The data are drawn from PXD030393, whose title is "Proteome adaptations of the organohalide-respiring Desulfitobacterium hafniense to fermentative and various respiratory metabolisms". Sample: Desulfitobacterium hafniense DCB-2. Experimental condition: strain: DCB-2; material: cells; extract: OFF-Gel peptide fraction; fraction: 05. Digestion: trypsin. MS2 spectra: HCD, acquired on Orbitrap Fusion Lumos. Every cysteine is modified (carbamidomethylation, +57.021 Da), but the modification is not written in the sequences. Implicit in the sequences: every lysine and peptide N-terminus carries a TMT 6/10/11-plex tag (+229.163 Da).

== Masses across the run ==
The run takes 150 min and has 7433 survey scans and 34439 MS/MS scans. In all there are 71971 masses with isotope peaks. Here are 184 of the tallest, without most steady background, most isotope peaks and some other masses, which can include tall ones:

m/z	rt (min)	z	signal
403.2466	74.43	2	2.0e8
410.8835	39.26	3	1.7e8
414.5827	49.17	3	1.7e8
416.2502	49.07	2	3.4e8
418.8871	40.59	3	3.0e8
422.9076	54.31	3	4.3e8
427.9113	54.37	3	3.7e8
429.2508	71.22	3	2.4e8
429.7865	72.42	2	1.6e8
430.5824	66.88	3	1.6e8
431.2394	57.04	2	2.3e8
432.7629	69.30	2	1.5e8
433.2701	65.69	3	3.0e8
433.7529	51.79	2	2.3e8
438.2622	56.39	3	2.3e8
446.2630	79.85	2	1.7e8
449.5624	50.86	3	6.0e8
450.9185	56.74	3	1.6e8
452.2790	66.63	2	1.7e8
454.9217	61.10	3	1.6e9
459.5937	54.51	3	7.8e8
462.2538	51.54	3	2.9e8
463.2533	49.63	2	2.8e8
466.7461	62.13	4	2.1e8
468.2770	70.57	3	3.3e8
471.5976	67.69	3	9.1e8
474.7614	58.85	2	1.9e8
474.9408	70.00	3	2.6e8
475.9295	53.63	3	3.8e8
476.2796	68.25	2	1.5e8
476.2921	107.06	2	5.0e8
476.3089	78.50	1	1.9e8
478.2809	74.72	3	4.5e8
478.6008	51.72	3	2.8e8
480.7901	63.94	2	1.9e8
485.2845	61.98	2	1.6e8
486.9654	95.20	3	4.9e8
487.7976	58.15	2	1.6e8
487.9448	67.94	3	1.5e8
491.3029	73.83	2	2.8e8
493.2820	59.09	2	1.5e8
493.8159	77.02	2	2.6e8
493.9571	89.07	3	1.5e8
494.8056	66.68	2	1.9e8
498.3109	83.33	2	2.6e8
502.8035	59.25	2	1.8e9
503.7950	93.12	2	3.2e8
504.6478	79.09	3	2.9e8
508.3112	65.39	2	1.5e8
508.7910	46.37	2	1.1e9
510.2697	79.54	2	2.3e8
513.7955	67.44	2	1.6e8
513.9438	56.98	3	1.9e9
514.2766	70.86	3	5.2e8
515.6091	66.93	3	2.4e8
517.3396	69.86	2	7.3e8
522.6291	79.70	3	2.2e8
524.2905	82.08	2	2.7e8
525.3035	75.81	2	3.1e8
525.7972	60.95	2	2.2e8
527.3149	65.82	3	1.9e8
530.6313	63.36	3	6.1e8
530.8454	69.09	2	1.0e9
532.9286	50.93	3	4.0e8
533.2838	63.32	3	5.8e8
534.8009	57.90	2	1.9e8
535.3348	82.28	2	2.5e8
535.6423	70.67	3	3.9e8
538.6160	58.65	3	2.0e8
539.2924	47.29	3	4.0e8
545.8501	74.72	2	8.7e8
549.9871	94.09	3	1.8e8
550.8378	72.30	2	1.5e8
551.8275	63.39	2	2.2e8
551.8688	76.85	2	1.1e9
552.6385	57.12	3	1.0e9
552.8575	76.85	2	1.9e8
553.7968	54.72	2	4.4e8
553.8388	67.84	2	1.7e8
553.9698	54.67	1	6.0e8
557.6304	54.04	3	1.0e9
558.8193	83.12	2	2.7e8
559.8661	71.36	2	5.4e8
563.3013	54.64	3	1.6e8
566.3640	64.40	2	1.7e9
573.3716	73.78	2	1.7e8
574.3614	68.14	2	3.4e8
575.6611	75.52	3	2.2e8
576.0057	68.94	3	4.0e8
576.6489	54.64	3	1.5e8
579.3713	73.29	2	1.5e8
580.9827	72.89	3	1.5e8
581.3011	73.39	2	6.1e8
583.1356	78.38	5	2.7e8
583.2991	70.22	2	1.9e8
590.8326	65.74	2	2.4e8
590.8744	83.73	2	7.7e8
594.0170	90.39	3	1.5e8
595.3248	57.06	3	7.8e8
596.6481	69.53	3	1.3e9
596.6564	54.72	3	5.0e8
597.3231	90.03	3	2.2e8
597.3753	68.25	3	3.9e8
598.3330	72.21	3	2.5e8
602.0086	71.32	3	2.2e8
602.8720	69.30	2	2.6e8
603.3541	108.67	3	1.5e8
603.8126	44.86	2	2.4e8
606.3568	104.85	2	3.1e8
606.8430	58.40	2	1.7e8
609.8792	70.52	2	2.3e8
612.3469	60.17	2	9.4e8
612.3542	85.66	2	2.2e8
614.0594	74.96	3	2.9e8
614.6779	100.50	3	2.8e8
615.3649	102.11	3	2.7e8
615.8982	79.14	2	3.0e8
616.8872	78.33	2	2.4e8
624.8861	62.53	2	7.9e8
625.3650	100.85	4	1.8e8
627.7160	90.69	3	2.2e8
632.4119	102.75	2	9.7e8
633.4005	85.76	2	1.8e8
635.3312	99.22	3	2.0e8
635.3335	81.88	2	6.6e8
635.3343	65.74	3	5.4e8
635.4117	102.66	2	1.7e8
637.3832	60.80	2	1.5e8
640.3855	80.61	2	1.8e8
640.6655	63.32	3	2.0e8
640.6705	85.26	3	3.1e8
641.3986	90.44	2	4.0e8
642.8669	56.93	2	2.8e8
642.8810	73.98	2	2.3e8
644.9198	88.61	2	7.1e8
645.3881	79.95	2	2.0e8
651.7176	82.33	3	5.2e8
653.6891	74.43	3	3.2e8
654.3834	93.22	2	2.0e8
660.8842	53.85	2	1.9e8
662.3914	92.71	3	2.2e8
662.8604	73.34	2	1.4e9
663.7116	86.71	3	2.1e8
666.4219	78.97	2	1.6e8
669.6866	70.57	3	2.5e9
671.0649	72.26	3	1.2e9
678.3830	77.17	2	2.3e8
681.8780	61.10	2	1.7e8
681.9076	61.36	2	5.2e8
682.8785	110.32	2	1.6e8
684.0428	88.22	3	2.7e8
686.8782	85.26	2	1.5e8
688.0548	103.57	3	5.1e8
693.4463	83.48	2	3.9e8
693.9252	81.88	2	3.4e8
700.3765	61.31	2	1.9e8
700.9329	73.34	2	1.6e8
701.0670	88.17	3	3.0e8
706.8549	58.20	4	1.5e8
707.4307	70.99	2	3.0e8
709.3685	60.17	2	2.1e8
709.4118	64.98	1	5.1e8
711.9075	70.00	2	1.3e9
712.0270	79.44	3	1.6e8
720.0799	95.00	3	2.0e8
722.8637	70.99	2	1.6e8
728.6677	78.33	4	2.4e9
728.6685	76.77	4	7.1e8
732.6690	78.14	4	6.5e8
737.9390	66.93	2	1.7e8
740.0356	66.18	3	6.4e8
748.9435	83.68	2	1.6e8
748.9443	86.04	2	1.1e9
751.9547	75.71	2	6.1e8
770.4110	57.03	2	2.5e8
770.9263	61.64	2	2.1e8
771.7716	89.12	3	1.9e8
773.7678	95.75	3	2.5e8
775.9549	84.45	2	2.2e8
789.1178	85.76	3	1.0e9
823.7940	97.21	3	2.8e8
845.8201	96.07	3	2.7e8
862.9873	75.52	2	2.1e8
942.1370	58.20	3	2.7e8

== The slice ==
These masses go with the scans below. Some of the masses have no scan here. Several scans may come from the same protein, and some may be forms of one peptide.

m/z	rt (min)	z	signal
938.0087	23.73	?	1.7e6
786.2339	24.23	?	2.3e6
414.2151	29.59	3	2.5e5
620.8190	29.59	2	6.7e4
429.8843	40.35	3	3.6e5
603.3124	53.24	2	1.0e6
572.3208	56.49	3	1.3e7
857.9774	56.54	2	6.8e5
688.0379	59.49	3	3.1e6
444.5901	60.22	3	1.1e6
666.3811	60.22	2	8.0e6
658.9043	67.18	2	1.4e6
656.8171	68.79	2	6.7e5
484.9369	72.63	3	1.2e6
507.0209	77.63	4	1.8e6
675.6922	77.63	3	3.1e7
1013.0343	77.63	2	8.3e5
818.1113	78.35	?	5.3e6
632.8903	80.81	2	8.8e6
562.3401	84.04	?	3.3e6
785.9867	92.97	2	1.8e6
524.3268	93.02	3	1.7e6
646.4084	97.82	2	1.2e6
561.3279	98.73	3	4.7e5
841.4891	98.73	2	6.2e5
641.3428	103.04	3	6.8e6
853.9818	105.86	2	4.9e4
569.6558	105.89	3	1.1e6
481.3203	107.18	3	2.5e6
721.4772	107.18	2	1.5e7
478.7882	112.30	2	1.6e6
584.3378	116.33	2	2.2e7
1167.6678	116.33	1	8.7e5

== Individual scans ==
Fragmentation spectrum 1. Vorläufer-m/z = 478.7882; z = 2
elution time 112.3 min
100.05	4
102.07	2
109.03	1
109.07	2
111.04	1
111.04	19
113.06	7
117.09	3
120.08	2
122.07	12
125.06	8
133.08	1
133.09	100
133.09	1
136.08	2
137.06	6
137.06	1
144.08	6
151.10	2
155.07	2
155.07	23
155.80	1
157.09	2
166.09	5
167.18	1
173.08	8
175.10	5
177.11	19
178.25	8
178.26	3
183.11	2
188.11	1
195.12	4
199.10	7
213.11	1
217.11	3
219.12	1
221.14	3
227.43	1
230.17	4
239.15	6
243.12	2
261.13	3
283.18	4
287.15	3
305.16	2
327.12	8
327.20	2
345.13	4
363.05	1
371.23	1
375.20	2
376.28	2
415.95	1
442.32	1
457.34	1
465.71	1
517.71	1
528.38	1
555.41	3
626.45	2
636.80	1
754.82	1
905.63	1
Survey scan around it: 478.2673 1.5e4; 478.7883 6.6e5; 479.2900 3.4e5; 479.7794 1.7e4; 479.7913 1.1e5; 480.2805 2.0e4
ID: unknown

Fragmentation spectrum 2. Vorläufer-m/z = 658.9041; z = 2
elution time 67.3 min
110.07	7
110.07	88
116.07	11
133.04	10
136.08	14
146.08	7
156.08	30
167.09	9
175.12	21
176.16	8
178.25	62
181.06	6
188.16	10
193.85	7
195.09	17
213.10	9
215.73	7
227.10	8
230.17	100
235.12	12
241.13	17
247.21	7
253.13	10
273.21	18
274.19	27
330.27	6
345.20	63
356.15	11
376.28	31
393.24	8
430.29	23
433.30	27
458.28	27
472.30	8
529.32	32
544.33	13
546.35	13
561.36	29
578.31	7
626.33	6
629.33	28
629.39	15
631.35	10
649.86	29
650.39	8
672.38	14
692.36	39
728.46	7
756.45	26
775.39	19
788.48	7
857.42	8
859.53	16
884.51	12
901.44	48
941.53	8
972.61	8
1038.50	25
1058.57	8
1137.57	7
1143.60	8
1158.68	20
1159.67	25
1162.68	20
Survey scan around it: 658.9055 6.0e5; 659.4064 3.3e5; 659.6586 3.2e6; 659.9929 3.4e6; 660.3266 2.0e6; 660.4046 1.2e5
ID: DIAQVQGK
Confidence: confident
Fragment annotation:
- tag ion, 230.17
- b1, 345.20
- y1, 376.28
- a2, 430.29
- y2, 433.30
- b2, 458.28
- b3, 529.32
- y3-17, 544.33
- y3, 561.36
- p-17(2+), 650.39
- a5, 728.46
- b5, 756.45
- y5, 788.48
- y6, 859.53
- b6, 884.51
- b7, 941.53
- y7, 972.61
Likely co-fragmented peptide: YWNM[Oxidation]VHGNTPEEVR, charge 3, m/z 659.66; its peaks: y1 175.12, y2 274.19, y5 629.33, y8 901.44, y9 1038.50, y10 1137.57

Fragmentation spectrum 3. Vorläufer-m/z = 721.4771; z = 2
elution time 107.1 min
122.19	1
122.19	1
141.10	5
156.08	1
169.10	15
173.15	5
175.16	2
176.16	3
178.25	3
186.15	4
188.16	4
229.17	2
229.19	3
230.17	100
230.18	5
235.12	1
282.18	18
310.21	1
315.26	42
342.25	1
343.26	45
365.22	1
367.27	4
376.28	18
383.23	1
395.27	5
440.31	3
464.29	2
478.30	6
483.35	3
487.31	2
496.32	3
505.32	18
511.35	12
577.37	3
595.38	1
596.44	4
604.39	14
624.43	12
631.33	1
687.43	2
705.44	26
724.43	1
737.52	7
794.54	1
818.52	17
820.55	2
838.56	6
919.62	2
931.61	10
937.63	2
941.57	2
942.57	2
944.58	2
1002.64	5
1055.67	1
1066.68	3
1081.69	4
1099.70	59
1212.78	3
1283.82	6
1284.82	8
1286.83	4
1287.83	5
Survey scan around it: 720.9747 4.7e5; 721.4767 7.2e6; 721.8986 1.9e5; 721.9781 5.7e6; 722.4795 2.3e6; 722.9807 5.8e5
ID: LPALLTVEK
Confidence: confident
Fragment annotation:
- int. PA-28, 141.10
- int. PA, 169.10
- tag ion, 230.17
- int. PAL, 282.18
- a1, 315.26
- b1, 343.26
- y1, 376.28
- int. PALL, 395.27
- b2, 440.31
- a3, 483.35
- y2-18, 487.31
- int. PALLT, 496.32
- y2, 505.32
- b3, 511.35
- int. PALLTV, 595.38
- a4, 596.44
- y3, 604.39
- b4, 624.43
- y4-18, 687.43
- y4, 705.44
- b5, 737.52
- y5, 818.52
- b6-18, 820.55
- b6, 838.56
- b7-18, 919.62
- y6, 931.61
- b7, 937.63
- y7, 1002.64
- b8, 1066.68
- y8-18, 1081.69
- y8, 1099.70

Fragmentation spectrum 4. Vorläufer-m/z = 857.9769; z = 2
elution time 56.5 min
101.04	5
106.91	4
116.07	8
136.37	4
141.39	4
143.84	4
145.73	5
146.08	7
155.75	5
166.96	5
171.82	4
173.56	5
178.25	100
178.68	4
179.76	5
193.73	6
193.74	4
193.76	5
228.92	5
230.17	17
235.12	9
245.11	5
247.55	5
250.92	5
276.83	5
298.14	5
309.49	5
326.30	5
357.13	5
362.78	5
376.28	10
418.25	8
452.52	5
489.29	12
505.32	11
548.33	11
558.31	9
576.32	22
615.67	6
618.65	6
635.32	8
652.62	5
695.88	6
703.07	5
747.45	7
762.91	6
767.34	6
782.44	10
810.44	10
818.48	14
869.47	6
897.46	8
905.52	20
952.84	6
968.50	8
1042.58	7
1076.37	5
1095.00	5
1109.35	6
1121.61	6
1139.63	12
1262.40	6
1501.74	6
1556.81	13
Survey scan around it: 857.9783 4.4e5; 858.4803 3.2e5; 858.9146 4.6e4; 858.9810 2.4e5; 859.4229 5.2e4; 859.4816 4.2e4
ID: STASPHSALEEK
Confidence: confident
Fragment annotation:
- tag ion, 230.17
- y1, 376.28
- b2, 418.25
- b3, 489.29
- y2, 505.32
- a4, 548.33
- b4-18, 558.31
- b4, 576.32
- int. PHSALE, 635.32
- y4, 747.45
- a6, 782.44
- b6, 810.44
- y5, 818.48
- a7, 869.47
- b7, 897.46
- y6, 905.52
- b8, 968.50
- y7, 1042.58
- y8, 1139.63

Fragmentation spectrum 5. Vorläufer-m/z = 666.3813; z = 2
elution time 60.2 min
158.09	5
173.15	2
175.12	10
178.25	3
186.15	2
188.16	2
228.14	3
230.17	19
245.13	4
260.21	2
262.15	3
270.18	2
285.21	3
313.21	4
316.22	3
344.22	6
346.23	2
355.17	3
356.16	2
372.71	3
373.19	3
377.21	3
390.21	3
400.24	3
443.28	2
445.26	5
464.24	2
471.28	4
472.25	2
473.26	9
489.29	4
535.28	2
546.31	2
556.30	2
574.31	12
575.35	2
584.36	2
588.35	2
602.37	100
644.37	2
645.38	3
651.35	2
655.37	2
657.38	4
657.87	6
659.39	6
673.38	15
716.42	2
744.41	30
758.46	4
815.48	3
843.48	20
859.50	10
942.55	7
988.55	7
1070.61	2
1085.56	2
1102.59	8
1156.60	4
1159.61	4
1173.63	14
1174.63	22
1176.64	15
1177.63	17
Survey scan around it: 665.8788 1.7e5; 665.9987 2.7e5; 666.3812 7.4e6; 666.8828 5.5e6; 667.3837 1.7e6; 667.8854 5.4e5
ID: NETVAVVQSR
Confidence: confident
Fragment annotation:
- y1-17, 158.09
- y1, 175.12
- int. VQ, 228.14
- tag ion, 230.17
- y2-17, 245.13
- y2, 262.15
- int. VAV, 270.18
- a1, 316.22
- b1, 344.22
- y3-17, 373.19
- y3, 390.21
- a2, 445.26
- y4-17, 472.25
- b2, 473.26
- y4, 489.29
- a3, 546.31
- b3-18, 556.30
- b3, 574.31
- y5, 588.35
- a4, 645.38
- b4-18, 655.37
- p-18(2+), 657.38
- p-17(2+), 657.87
- y6, 659.39
- b4, 673.38
- a5, 716.42
- b5, 744.41
- y7, 758.46
- a6, 815.48
- b6, 843.48
- y8, 859.50
- b7, 942.55
- y9, 988.55
- b8, 1070.61

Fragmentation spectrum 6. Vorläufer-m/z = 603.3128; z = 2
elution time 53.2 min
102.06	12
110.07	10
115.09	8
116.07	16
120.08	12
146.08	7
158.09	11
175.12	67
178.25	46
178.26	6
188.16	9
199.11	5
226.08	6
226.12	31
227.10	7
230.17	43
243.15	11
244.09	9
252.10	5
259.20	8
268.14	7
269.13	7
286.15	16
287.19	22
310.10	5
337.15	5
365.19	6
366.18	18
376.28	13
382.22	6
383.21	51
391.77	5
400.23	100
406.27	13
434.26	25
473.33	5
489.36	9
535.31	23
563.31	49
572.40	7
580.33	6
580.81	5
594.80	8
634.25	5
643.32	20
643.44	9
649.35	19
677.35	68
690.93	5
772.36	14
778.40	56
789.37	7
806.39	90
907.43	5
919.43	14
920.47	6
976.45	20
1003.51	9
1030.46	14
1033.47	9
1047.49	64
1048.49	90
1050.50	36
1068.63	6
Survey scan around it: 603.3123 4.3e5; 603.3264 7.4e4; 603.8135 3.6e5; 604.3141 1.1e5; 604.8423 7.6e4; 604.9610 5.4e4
ID: GFENEPQR
Confidence: confident
Fragment annotation:
- imm. E, 102.06
- imm. F, 120.08
- y1-17, 158.09
- y1, 175.12
- int. EP-28, 199.11
- int. EN-18, 226.08
- int. PQ, 226.12
- int. EP, 227.10
- tag ion, 230.17
- int. EN, 244.09
- a1, 259.20
- y2-17, 286.15
- b1, 287.19
- y3-18, 382.22
- y3-17, 383.21
- y3, 400.23
- a2, 406.27
- b2, 434.26
- a3, 535.31
- b3, 563.31
- p-17(2+), 594.80
- y5, 643.32
- a4, 649.35
- b4, 677.35
- y6, 772.36
- a5, 778.40
- b5-17, 789.37
- b5, 806.39
- y7, 919.43

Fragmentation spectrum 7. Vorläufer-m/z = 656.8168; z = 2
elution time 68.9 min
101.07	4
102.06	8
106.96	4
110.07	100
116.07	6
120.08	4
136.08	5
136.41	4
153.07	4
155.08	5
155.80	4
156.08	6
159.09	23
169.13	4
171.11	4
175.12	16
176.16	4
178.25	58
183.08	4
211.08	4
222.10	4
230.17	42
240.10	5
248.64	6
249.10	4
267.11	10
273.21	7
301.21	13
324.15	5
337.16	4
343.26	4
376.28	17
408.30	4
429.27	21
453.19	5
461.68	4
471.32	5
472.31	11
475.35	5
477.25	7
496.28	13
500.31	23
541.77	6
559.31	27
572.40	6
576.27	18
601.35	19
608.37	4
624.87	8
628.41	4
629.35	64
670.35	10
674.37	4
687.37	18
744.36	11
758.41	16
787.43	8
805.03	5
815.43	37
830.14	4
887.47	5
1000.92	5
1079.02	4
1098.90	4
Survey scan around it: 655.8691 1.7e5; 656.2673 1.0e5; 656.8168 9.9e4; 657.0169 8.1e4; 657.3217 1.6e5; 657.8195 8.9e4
ID: no peptide assigned

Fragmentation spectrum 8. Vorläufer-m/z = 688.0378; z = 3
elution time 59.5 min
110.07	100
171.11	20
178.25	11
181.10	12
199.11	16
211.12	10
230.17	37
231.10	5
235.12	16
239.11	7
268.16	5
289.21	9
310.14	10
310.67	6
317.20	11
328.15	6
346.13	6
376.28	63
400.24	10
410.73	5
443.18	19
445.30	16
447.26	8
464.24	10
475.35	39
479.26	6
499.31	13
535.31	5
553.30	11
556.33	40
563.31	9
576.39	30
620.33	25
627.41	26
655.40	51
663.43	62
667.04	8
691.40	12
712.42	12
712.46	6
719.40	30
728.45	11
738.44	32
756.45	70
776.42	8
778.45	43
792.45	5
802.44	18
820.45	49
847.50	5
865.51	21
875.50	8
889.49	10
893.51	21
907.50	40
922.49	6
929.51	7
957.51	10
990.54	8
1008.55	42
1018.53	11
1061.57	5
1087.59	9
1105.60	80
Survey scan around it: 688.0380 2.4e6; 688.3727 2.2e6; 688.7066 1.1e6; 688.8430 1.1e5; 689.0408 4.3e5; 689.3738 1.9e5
ID: SM[Oxidation]VGVTHPTEDSTVK
Confidence: confident
Fragment annotation:
- imm. H, 110.07
- int. PT-28, 171.11
- int. PT-18, 181.10
- int. PT, 199.11
- int. TH-28, 211.12
- tag ion, 230.17
- int. TE, 231.10
- int. HP, 235.12
- int. TH, 239.11
- a1, 289.21
- int. PTE-18, 310.14
- b1, 317.20
- int. PTE, 328.15
- int. TED, 346.13
- y1, 376.28
- b2-64, 400.24
- int. PTED, 443.18
- b2, 464.24
- y2, 475.35
- b7(2+), 479.26
- b3-64, 499.31
- a3, 535.31
- y8(2+), 553.30
- b4-64, 556.33
- b3, 563.31
- y3, 576.39
- b4, 620.33
- b5-64, 655.40
- y4, 663.43
- a5, 691.40
- b5, 719.40
- b6-64, 756.45
- y5, 778.45
- a6, 792.45
- b6-18, 802.44
- b6, 820.45
- y6-18, 889.49
- b7-64, 893.51
- y6, 907.50
- a7, 929.51
- b7, 957.51
- y7-18, 990.54
- y7, 1008.55
- y8-18, 1087.59
- y8, 1105.60

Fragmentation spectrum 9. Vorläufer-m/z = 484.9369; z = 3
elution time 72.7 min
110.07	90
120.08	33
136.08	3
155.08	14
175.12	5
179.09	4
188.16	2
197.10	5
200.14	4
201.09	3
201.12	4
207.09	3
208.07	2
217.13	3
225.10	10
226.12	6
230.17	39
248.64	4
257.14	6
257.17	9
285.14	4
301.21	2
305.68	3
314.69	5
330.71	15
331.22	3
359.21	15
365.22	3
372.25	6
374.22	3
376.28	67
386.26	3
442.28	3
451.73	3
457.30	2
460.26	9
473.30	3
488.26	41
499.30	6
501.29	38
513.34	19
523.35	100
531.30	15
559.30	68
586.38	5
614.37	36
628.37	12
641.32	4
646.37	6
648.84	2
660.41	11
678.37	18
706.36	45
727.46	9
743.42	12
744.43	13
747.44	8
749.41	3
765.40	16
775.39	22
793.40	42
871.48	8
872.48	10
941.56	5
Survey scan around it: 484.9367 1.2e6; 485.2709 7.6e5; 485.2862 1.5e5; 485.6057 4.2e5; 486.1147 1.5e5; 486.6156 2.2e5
ID: EEAFSHFK
Confidence: confident
Fragment annotation:
- imm. H, 110.07
- imm. F, 120.08
- int. SH-28, 197.10
- int. EA, 201.09
- int. SH-18, 207.09
- int. SH, 225.10
- tag ion, 230.17
- int. HF-28, 257.14
- int. HF, 285.14
- y3(2+), 330.71
- a1, 331.22
- b1, 359.21
- y4-18(2+), 365.22
- y4(2+), 374.22
- y1, 376.28
- a2, 460.26
- b2, 488.26
- y2, 523.35
- a3, 531.30
- b3, 559.30
- y3, 660.41
- a4, 678.37
- b4, 706.36
- y4, 747.44
- a5, 765.40
- b5-18, 775.39
- b5, 793.40

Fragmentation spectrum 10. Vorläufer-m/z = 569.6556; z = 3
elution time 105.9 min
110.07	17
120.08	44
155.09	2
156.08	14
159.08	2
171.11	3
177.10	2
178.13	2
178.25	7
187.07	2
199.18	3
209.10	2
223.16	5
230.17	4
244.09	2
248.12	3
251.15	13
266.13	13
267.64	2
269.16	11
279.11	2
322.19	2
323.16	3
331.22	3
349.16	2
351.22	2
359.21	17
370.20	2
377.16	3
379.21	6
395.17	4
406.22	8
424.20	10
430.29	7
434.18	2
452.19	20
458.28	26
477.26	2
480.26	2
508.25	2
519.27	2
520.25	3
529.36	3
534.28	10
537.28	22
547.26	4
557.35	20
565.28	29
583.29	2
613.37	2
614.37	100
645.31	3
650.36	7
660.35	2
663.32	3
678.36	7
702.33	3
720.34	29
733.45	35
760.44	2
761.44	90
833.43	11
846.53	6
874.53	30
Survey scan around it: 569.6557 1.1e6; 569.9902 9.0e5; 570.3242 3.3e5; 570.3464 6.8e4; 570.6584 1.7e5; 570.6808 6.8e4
ID: EVVGFLLGEGAHLH
Confidence: confident
Fragment annotation:
- imm. H, 110.07
- imm. F, 120.08
- y1, 156.08
- int. GE-28, 159.08
- int. LG, 171.11
- int. GE, 187.07
- int. AH, 209.10
- tag ion, 230.17
- int. GEG, 244.09
- y2-18, 251.15
- int. GAH, 266.13
- y5(2+), 267.64
- y2, 269.16
- int. AHL, 322.19
- y6-18(2+), 323.16
- a1, 331.22
- b1, 359.21
- int. GAHL, 379.21
- int. EGAH, 395.17
- y3, 406.22
- a2, 430.29
- b2, 458.28
- y4, 477.26
- a3, 529.36
- y5, 534.28
- b3, 557.35
- b4, 614.37
- y6-18, 645.31
- y6, 663.32
- y7-18, 702.33
- y7, 720.34
- a5, 733.45
- b5, 761.44
- y8, 833.43
- a6, 846.53
- b6, 874.53

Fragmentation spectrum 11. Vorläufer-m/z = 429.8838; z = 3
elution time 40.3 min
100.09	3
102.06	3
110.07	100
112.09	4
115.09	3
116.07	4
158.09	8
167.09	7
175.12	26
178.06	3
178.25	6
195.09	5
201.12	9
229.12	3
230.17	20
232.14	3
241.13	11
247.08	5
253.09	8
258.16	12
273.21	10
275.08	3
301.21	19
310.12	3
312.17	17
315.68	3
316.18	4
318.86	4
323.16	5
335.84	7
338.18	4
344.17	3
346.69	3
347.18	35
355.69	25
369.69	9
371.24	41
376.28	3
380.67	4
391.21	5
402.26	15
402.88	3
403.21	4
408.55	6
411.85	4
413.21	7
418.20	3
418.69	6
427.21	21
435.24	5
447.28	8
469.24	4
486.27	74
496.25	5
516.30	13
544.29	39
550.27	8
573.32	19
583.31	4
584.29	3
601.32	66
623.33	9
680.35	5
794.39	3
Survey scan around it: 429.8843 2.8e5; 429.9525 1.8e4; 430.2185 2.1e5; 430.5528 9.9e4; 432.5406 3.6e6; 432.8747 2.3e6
ID: AENGHDLM[Oxidation]R
Confidence: confident
Fragment annotation:
- imm. E, 102.06
- imm. H, 110.07
- imm. R-17, 112.09
- y1-17, 158.09
- int. GH-28, 167.09
- y1, 175.12
- int. GH, 195.09
- int. DL-28, 201.12
- int. DL, 229.12
- tag ion, 230.17
- int. HD, 253.09
- y2-64, 258.16
- a1, 273.21
- b1, 301.21
- int. GHD, 310.12
- y5-64(2+), 312.17
- y5(2+), 344.17
- b5(2+), 369.69
- y3-64, 371.24
- a2, 402.26
- p-64(3+), 408.55
- b6-18(2+), 418.20
- b6-17(2+), 418.69
- b6(2+), 427.21
- y3, 435.24
- y4-64, 486.27
- a3, 516.30
- b3, 544.29
- y4, 550.27
- a4, 573.32
- b4-18, 583.31
- b4-17, 584.29
- b4, 601.32
- y5-64, 623.33
- y6-64, 680.35
- y7-64, 794.39

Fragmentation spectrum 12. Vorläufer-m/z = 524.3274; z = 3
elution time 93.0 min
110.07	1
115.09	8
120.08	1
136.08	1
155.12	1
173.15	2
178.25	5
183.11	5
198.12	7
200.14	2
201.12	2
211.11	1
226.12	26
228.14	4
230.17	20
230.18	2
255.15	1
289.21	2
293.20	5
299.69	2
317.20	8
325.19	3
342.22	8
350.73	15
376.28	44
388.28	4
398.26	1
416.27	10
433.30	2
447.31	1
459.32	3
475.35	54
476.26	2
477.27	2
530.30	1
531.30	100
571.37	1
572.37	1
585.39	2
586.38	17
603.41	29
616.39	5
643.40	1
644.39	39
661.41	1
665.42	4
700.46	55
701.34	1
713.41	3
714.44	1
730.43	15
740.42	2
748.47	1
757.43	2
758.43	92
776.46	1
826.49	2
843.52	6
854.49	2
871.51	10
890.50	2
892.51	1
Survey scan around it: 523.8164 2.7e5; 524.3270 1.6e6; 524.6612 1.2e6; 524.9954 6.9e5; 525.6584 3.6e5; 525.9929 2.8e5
ID: SVDINLPQVK
Confidence: confident
Fragment annotation:
- int. PQ-28, 198.12
- int. IN-28, 200.14
- int. PQ, 226.12
- int. IN, 228.14
- tag ion, 230.17
- a1, 289.21
- b1, 317.20
- int. NLP, 325.19
- y4-17(2+), 342.22
- y4(2+), 350.73
- y1, 376.28
- a2, 388.28
- b2-18, 398.26
- b2, 416.27
- y2, 475.35
- b3, 531.30
- y3-18, 585.39
- y3-17, 586.38
- y3, 603.41
- a4, 616.39
- b4, 644.39
- y4, 700.46
- a5, 730.43
- b5-18, 740.42
- b5, 758.43
- a6, 843.52
- b6-17, 854.49
- b6, 871.51

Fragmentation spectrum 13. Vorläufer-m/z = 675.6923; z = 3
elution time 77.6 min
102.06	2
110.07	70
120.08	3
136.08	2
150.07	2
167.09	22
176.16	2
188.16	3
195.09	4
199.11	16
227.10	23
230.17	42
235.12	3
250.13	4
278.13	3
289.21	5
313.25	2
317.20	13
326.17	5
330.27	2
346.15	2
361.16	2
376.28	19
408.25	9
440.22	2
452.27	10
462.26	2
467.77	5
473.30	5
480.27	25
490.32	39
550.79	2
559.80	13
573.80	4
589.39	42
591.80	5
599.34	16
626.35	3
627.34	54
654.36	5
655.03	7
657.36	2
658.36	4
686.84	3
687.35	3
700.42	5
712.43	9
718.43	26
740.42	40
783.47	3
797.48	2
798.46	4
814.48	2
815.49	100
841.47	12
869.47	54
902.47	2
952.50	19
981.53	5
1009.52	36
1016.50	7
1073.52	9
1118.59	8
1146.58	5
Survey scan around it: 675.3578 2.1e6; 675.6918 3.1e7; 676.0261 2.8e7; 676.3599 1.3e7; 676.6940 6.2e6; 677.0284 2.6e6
ID: SYFLEM[Oxidation]GHPEVNK
Confidence: confident
Fragment annotation:
- imm. E, 102.06
- imm. H, 110.07
- imm. F, 120.08
- imm. Y, 136.08
- int. GH-28, 167.09
- int. GH, 195.09
- int. PE-28, 199.11
- int. PE, 227.10
- tag ion, 230.17
- int. HP, 235.12
- a1, 289.21
- b1, 317.20
- int. PEV, 326.17
- y1, 376.28
- y5(2+), 408.25
- int. PEVN, 440.22
- a2, 452.27
- b2-18, 462.26
- y6-18(2+), 467.77
- y2-17, 473.30
- b2, 480.27
- y2, 490.32
- y3, 589.39
- a3, 599.34
- b3, 627.34
- p-64(3+), 654.36
- y4-18, 700.42
- a4, 712.43
- y4, 718.43
- b4, 740.42
- y5-18, 797.48
- y5-17, 798.46
- y5, 815.49
- a5, 841.47
- b5, 869.47
- b6-64, 952.50
- b7-64, 1009.52
- b6, 1016.50
- b7, 1073.52
- b8-64, 1146.58

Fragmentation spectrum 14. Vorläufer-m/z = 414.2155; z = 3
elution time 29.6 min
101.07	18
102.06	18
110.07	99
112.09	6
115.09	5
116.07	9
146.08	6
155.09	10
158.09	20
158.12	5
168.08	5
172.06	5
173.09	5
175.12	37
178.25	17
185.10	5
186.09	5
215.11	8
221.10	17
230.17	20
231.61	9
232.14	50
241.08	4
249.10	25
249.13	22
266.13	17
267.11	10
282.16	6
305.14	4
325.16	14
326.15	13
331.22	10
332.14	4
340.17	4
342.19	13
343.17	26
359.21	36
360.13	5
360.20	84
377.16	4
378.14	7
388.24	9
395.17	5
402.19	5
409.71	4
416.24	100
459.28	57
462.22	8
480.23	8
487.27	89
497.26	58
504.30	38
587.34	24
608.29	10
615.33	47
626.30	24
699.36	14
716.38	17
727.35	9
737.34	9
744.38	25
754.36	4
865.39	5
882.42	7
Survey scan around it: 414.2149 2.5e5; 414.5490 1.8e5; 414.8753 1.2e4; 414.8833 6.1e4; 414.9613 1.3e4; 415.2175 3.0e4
ID: EGAQEHQGR
Confidence: confident
Fragment annotation:
- imm. Q, 101.07
- imm. E, 102.06
- imm. H, 110.07
- imm. R-17, 112.09
- y1-17, 158.09
- y1, 175.12
- int. QG, 186.09
- y2-17, 215.11
- tag ion, 230.17
- y2, 232.14
- int. EH-18, 249.10
- y4(2+), 249.13
- int. HQ, 266.13
- int. EH, 267.11
- a1, 331.22
- y3-18, 342.19
- y3-17, 343.17
- b1, 359.21
- y3, 360.20
- int. QEH-18, 377.16
- a2, 388.24
- int. QEH, 395.17
- b2, 416.24
- a3, 459.28
- y4-17, 480.23
- b3, 487.27
- y4, 497.26
- a4, 587.34
- y5-18, 608.29
- b4, 615.33
- y5, 626.30
- a5, 716.38
- b5-17, 727.35
- y6-17, 737.34
- b5, 744.38
- y6, 754.36
- y8-17, 865.39
- y8, 882.42

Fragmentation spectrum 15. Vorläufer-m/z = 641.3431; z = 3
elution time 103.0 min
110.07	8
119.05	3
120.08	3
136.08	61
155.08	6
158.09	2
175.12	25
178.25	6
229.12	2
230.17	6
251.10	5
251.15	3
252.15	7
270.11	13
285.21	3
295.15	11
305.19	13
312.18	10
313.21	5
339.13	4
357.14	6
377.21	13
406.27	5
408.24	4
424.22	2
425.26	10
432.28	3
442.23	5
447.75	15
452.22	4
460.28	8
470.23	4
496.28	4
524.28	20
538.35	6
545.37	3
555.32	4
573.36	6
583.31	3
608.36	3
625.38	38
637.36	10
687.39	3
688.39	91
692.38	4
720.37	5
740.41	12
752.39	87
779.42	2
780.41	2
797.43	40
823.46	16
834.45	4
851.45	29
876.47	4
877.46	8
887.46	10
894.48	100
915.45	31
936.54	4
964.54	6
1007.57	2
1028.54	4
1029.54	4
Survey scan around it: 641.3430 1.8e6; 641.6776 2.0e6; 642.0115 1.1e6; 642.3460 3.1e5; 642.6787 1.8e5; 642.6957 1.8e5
ID: M[Oxidation]FIDYLPGDSLLHR
Confidence: confident
Fragment annotation:
- imm. H, 110.07
- imm. F, 120.08
- imm. Y, 136.08
- int. PG, 155.08
- y1-17, 158.09
- y1, 175.12
- int. ID, 229.12
- tag ion, 230.17
- int. LH, 251.15
- int. PGD, 270.11
- y2-17, 295.15
- y2, 312.18
- int. PGDS, 357.14
- b1, 377.21
- y3-17, 408.24
- y3, 425.26
- y8(2+), 447.75
- b2-64, 460.28
- int. PGDSL, 470.23
- a2, 496.28
- b2, 524.28
- y4, 538.35
- b3-64, 573.36
- int. PGDSLL, 583.31
- y5-17, 608.36
- y5, 625.38
- b3, 637.36
- b4-64, 688.39
- y6, 740.41
- b4, 752.39
- y7-18, 779.42
- y7-17, 780.41
- y7, 797.43
- b5-64, 851.45
- y8-18, 876.47
- y8-17, 877.46
- a5, 887.46
- y8, 894.48
- b5, 915.45
- b6-64, 964.54
- y9, 1007.57
- b6, 1028.54
- b6 iso1, 1029.54

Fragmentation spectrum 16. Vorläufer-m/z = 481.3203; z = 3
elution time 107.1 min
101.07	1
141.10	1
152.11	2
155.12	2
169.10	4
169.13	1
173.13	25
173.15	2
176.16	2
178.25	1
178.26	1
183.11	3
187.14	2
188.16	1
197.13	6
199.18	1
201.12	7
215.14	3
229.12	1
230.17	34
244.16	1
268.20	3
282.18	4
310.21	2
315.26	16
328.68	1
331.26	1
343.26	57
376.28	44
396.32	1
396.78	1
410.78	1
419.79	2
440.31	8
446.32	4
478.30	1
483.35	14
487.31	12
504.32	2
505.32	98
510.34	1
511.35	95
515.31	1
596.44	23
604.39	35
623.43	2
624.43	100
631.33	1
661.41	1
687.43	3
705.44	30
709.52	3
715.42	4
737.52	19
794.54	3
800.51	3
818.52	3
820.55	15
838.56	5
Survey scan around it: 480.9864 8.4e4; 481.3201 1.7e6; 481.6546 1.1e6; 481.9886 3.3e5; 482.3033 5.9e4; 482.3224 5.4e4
The same neutral mass as scan 3, at another charge and at about the same time. Recurring here: that scan's b4, b5, b6, y1, y2, y3, y4 and y5.
ID: LPALLTVEK
Confidence: confident
Fragment annotation:
- int. PA-28, 141.10
- int. PA, 169.10
- int. TV-28, 173.13
- int. TV-18, 183.11
- int. LT-28, 187.14
- int. LT-18, 197.13
- int. TV, 201.12
- int. LT, 215.14
- int. VE, 229.12
- tag ion, 230.17
- y2-18(2+), 244.16
- int. PAL, 282.18
- a1, 315.26
- b1, 343.26
- y1, 376.28
- b2, 440.31
- a3, 483.35
- y2-18, 487.31
- y2, 505.32
- b3, 511.35
- a4, 596.44
- y3, 604.39
- b4, 624.43
- y4-18, 687.43
- y4, 705.44
- a5, 709.52
- b5, 737.52
- y5-18, 800.51
- y5, 818.52
- b6-18, 820.55
- b6, 838.56

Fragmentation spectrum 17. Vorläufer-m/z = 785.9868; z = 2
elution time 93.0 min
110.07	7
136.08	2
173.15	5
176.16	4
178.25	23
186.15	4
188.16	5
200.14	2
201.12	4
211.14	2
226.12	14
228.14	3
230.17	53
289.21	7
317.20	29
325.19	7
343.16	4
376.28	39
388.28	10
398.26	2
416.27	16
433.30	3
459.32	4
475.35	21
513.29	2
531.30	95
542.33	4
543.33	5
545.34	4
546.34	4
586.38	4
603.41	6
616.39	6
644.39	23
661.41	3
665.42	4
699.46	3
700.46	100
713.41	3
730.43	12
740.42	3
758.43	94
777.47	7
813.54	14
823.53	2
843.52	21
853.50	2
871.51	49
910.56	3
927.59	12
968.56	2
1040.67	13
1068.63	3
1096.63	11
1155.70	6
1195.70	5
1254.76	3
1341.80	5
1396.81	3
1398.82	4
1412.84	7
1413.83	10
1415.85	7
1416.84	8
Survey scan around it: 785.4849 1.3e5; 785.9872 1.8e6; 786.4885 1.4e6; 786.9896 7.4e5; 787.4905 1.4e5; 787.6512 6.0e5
Same neutral mass as scan 12, in a different charge state and at about the same time. Shared peaks include scan 12's b3, b4, b5, b6, y1, y2, y3 and y4.
ID: SVDINLPQVK
Confidence: confident
Fragment annotation:
- int. IN-28, 200.14
- int. LP, 211.14
- int. PQ, 226.12
- int. IN, 228.14
- tag ion, 230.17
- a1, 289.21
- b1, 317.20
- int. NLP, 325.19
- int. DIN, 343.16
- y1, 376.28
- a2, 388.28
- b2-18, 398.26
- b2, 416.27
- y2, 475.35
- b3-18, 513.29
- b3, 531.30
- y3-17, 586.38
- y3, 603.41
- a4, 616.39
- b4, 644.39
- y4, 700.46
- a5, 730.43
- b5-18, 740.42
- b5, 758.43
- p-17(2+), 777.47
- y5, 813.54
- a6, 843.52
- b6-18, 853.50
- b6, 871.51
- y6-17, 910.56
- y6, 927.59
- b7, 968.56
- y7, 1040.67
- a8, 1068.63
- b8, 1096.63
- y8, 1155.70
- b9, 1195.70
- y9, 1254.76

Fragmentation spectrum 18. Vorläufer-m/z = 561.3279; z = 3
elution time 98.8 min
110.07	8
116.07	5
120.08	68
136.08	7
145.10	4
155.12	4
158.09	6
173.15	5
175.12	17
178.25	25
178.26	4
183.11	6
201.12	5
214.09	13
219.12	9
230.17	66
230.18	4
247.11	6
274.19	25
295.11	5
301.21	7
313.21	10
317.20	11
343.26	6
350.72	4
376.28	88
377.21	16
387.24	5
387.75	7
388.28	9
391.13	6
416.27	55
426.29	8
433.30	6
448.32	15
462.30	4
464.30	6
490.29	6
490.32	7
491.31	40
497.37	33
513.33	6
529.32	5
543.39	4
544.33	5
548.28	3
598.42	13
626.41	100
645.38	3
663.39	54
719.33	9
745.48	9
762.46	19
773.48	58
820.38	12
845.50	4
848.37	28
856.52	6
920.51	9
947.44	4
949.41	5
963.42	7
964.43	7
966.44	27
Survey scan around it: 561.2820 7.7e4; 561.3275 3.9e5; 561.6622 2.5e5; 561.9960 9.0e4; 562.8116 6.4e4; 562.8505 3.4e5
ID: SVPLFM[Oxidation]VTADK
Confidence: confident
Fragment annotation:
- imm. F, 120.08
- int. VT-18, 183.11
- int. VT, 201.12
- int. M[Oxidation]V-28, 219.12
- tag ion, 230.17
- int. M[Oxidation]V, 247.11
- int. FM[Oxidation], 295.11
- b1, 317.20
- y1, 376.28
- a2, 388.28
- b2, 416.27
- y2, 491.31
- b3, 513.33
- y3-18, 544.33
- a4, 598.42
- b4, 626.41
- y4-18, 645.38
- y4, 663.39
- a5, 745.48
- y5, 762.46
- b5, 773.48
- y6-64, 845.50
- b6-64, 856.52
- b6, 920.51

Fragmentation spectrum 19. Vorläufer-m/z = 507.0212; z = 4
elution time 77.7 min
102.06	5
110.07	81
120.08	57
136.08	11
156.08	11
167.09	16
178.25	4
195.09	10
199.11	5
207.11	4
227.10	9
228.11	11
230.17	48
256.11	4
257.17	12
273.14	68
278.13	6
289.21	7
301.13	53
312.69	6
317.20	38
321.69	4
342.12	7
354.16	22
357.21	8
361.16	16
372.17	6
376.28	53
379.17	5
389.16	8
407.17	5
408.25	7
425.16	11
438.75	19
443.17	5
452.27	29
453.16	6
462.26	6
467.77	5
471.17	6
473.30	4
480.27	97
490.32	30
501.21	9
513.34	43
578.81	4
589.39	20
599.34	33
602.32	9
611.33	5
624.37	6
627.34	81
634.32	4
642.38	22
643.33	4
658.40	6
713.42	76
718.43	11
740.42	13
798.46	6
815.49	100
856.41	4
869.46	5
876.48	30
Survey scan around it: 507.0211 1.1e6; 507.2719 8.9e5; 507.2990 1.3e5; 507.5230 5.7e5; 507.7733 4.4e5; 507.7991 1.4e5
Same neutral mass as scan 13, in a different charge state and at about the same time. Shared peaks include scan 13's b4, b5, y1, y2, y3, y4, y5 and y5(2+).
ID: SYFLEM[Oxidation]GHPEVNK
Confidence: confident
Fragment annotation:
- imm. E, 102.06
- imm. H, 110.07
- imm. F, 120.08
- imm. Y, 136.08
- int. GH-28, 167.09
- int. GH, 195.09
- int. PE-28, 199.11
- int. PE, 227.10
- tag ion, 230.17
- a1, 289.21
- b1, 317.20
- int. M[Oxidation]GH, 342.12
- y1, 376.28
- y5(2+), 408.25
- a2, 452.27
- b2-18, 462.26
- y6-18(2+), 467.77
- int. EM[Oxidation]GH, 471.17
- y2-17, 473.30
- b2, 480.27
- y2, 490.32
- y8(2+), 578.81
- y3, 589.39
- a3, 599.34
- y9-64(2+), 611.33
- b3, 627.34
- y9-18(2+), 634.32
- y9(2+), 643.33
- y4, 718.43
- b4, 740.42
- y5-17, 798.46
- y5, 815.49
- b5, 869.46

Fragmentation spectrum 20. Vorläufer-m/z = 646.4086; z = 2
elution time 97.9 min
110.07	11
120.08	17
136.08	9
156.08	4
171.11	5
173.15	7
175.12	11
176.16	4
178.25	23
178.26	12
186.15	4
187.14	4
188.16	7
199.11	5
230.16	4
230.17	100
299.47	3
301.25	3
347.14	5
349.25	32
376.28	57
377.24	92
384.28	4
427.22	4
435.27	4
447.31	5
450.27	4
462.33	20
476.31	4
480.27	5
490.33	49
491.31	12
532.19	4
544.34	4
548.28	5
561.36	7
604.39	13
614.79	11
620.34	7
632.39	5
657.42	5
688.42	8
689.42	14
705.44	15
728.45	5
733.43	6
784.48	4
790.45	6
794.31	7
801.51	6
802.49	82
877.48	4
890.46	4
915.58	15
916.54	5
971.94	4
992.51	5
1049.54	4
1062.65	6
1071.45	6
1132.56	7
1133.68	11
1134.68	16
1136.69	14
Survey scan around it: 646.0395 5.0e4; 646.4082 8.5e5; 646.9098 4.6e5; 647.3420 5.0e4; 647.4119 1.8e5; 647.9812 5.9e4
ID: FIPTLDK
Confidence: confident
Fragment annotation:
- imm. F, 120.08
- int. PT-28, 171.11
- int. PT, 199.11
- tag ion, 230.17
- a1, 349.25
- y1, 376.28
- b1, 377.24
- int. PTLD, 427.22
- a2, 462.33
- b2, 490.33
- y2, 491.31
- y3, 604.39
- b4, 688.42
- y4, 705.44
- y5-18, 784.48
- b5, 801.51
- y5, 802.49
- y6, 915.58
- b6, 916.54

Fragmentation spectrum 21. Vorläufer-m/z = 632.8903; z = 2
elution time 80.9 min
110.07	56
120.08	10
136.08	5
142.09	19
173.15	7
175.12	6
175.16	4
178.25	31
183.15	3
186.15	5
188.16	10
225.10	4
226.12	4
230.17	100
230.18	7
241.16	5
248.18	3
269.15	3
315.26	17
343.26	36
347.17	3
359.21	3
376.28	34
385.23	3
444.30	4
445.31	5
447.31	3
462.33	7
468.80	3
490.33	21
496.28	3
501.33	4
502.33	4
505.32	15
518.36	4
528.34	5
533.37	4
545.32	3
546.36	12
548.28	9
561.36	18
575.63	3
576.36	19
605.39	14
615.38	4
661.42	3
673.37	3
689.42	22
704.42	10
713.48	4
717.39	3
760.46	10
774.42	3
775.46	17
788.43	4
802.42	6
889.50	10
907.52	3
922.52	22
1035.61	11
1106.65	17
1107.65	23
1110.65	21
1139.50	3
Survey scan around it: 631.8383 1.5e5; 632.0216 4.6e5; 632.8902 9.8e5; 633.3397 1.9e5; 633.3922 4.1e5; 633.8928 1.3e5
ID: LFAQAEK
Confidence: confident
Fragment annotation:
- imm. F, 120.08
- tag ion, 230.17
- a1, 315.26
- b1, 343.26
- int. FAQ, 347.17
- y1, 376.28
- a2, 462.33
- b2, 490.33
- y2, 505.32
- a3, 533.37
- b3, 561.36
- y3, 576.36
- a4, 661.42
- b4, 689.42
- y4, 704.42
- b5, 760.46
- y5, 775.46
- b6, 889.50
- y6, 922.52

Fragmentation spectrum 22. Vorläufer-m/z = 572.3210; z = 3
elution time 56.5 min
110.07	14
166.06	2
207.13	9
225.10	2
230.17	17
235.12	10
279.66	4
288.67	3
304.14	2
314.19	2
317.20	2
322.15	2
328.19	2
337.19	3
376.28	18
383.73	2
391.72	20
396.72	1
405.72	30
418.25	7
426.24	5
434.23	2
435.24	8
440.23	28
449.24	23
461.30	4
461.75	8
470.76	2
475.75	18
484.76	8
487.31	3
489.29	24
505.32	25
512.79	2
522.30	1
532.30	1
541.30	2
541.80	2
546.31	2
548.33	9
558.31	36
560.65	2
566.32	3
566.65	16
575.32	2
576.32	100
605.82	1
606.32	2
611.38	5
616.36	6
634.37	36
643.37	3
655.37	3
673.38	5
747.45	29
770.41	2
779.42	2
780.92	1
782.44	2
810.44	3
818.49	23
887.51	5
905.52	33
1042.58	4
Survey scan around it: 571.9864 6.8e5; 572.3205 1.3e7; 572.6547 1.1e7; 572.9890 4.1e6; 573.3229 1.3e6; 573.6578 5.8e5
Same neutral mass as scan 4, at another charge and at about the same time. The peaks in common include that scan's b4, b6, y1, y2, y4, y5, y6 and y7.
ID: STASPHSALEEK
Confidence: confident
Fragment annotation:
- imm. H, 110.07
- int. PH-28, 207.13
- int. HS, 225.10
- tag ion, 230.17
- int. PH, 235.12
- int. SPH-18, 304.14
- b1, 317.20
- int. SPH, 322.15
- y1, 376.28
- b6-18(2+), 396.72
- b6(2+), 405.72
- b2, 418.25
- b7-18(2+), 440.23
- b7(2+), 449.24
- a3, 461.30
- b8-18(2+), 475.75
- b8(2+), 484.76
- y2-18, 487.31
- b3, 489.29
- y2, 505.32
- y7-18(2+), 512.79
- b9-18(2+), 532.30
- b9(2+), 541.30
- b9(2+) iso1, 541.80
- a4, 548.33
- b4-18, 558.31
- p-18(3+), 566.32
- b4, 576.32
- b10(2+), 605.82
- b10(2+) iso1, 606.32
- y3-18, 616.36
- y3, 634.37
- b5-18, 655.37
- b5, 673.38
- y4, 747.45
- a6, 782.44
- b6, 810.44
- y5, 818.49
- y6-18, 887.51
- y6, 905.52
- y7, 1042.58

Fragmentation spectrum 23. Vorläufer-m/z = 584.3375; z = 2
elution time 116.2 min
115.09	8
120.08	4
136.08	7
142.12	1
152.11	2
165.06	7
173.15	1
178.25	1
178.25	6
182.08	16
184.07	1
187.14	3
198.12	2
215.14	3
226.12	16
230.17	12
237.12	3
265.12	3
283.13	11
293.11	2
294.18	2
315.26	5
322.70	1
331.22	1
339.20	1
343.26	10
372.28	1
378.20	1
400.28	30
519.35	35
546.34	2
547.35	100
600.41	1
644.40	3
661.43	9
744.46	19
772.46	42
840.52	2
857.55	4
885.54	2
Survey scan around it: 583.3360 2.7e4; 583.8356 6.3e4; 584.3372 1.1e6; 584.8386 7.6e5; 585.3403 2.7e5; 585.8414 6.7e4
ID: LGFPQLTY
Confidence: confident
Fragment annotation:
- imm. F, 120.08
- imm. Y, 136.08
- y1, 182.08
- int. LT-28, 187.14
- int. PQ-28, 198.12
- int. LT, 215.14
- int. PQ, 226.12
- tag ion, 230.17
- y2-18, 265.12
- y2, 283.13
- a1, 315.26
- int. PQL, 339.20
- b1, 343.26
- a2, 372.28
- y3-18, 378.20
- b2, 400.28
- a3, 519.35
- b3, 547.35
- b4, 644.40
- a5, 744.46
- b5, 772.46
- a6, 857.55
- b6, 885.54

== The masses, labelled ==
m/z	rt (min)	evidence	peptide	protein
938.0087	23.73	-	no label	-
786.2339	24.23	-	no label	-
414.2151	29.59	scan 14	EGAQEHQGR	Flagellar hook-length control protein (B8FTP3)
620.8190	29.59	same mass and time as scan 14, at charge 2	EGAQEHQGR	Flagellar hook-length control protein (B8FTP3)
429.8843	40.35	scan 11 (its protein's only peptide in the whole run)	AENGHDLM[Oxidation]R	Fumarate reductase/succinate dehydrogenase flavoprotein domain protein (B8FRV6) (rests on one peptide)
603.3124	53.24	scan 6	GFENEPQR	Uncharacterized protein (B8FYZ6)
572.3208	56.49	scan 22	STASPHSALEEK	Flagellar hook-length control protein (B8FTP3)
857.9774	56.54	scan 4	STASPHSALEEK	Flagellar hook-length control protein (B8FTP3)
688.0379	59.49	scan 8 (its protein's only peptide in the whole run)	SM[Oxidation]VGVTHPTEDSTVK	Uncharacterized protein (B8FNZ5) (rests on one peptide)
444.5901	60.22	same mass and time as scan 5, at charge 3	NETVAVVQSR	Formiminotransferase-cyclodeaminase (B8FQ52)
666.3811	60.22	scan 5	NETVAVVQSR	Formiminotransferase-cyclodeaminase (B8FQ52)
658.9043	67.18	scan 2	DIAQVQGK	Flagellar hook-length control protein (B8FTP3)
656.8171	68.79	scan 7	no label	-
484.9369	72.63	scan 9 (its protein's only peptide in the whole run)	EEAFSHFK	ABC transporter related (B8FX56) (rests on one peptide)
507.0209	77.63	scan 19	SYFLEM[Oxidation]GHPEVNK	Cof-like hydrolase (B8FYX3)
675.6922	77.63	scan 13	SYFLEM[Oxidation]GHPEVNK	Cof-like hydrolase (B8FYX3)
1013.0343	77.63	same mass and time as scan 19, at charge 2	SYFLEM[Oxidation]GHPEVNK	Cof-like hydrolase (B8FYX3)
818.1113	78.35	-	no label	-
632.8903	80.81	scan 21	LFAQAEK	Formiminotransferase-cyclodeaminase (B8FQ52)
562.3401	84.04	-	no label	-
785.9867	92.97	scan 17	SVDINLPQVK	Formiminotransferase-cyclodeaminase (B8FQ52)
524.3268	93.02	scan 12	SVDINLPQVK	Formiminotransferase-cyclodeaminase (B8FQ52)
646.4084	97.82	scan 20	FIPTLDK	Cobalt transport protein (B8FSB5)
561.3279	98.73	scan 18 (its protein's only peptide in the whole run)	SVPLFM[Oxidation]VTADK	Methyltransferase type 11 (B8G0Y2) (rests on one peptide)
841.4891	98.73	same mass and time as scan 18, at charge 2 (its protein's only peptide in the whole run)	SVPLFM[Oxidation]VTADK	Methyltransferase type 11 (B8G0Y2) (rests on one peptide)
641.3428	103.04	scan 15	M[Oxidation]FIDYLPGDSLLHR	Cobalt transport protein (B8FSB5)
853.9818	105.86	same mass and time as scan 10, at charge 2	EVVGFLLGEGAHLH	Cof-like hydrolase (B8FYX3)
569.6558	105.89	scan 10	EVVGFLLGEGAHLH	Cof-like hydrolase (B8FYX3)
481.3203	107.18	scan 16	LPALLTVEK	Electron transfer flavoprotein small subunit (B8FX81)
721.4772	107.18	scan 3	LPALLTVEK	Electron transfer flavoprotein small subunit (B8FX81)
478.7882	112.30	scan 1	no label	-
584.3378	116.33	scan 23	LGFPQLTY	Electron transfer flavoprotein small subunit (B8FX81)
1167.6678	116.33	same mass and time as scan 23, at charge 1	LGFPQLTY	Electron transfer flavoprotein small subunit (B8FX81)

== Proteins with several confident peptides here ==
- Scans 2, 4, 14 and 22: 3 peptides of Flagellar hook-length control protein (Dhaf_4126, B8FTP3). These scans cover residues 326-337, 385-392 and 491-499 of its 541 residues.
- Scans 3, 16 and 23: 2 peptides of Electron transfer flavoprotein small subunit (Dhaf_2776, B8FX81). These scans cover residues 139-146 and 175-183 of its 277 residues.
- Scans 5, 12, 17 and 21: 3 peptides of Formiminotransferase-cyclodeaminase (Dhaf_3495, B8FQ52). These scans cover residues 168-177, 192-198 and 201-210 of its 211 residues.
- Scans 10, 13 and 19: 2 peptides of Cof-like hydrolase (Dhaf_4730, B8FYX3). These scans cover residues 92-105 and 182-194 of its 270 residues.
- Scans 15 and 20: 2 peptides of Cobalt transport protein (Dhaf_3887, B8FSB5). These scans cover residues 1-14 and 165-171 of its 270 residues.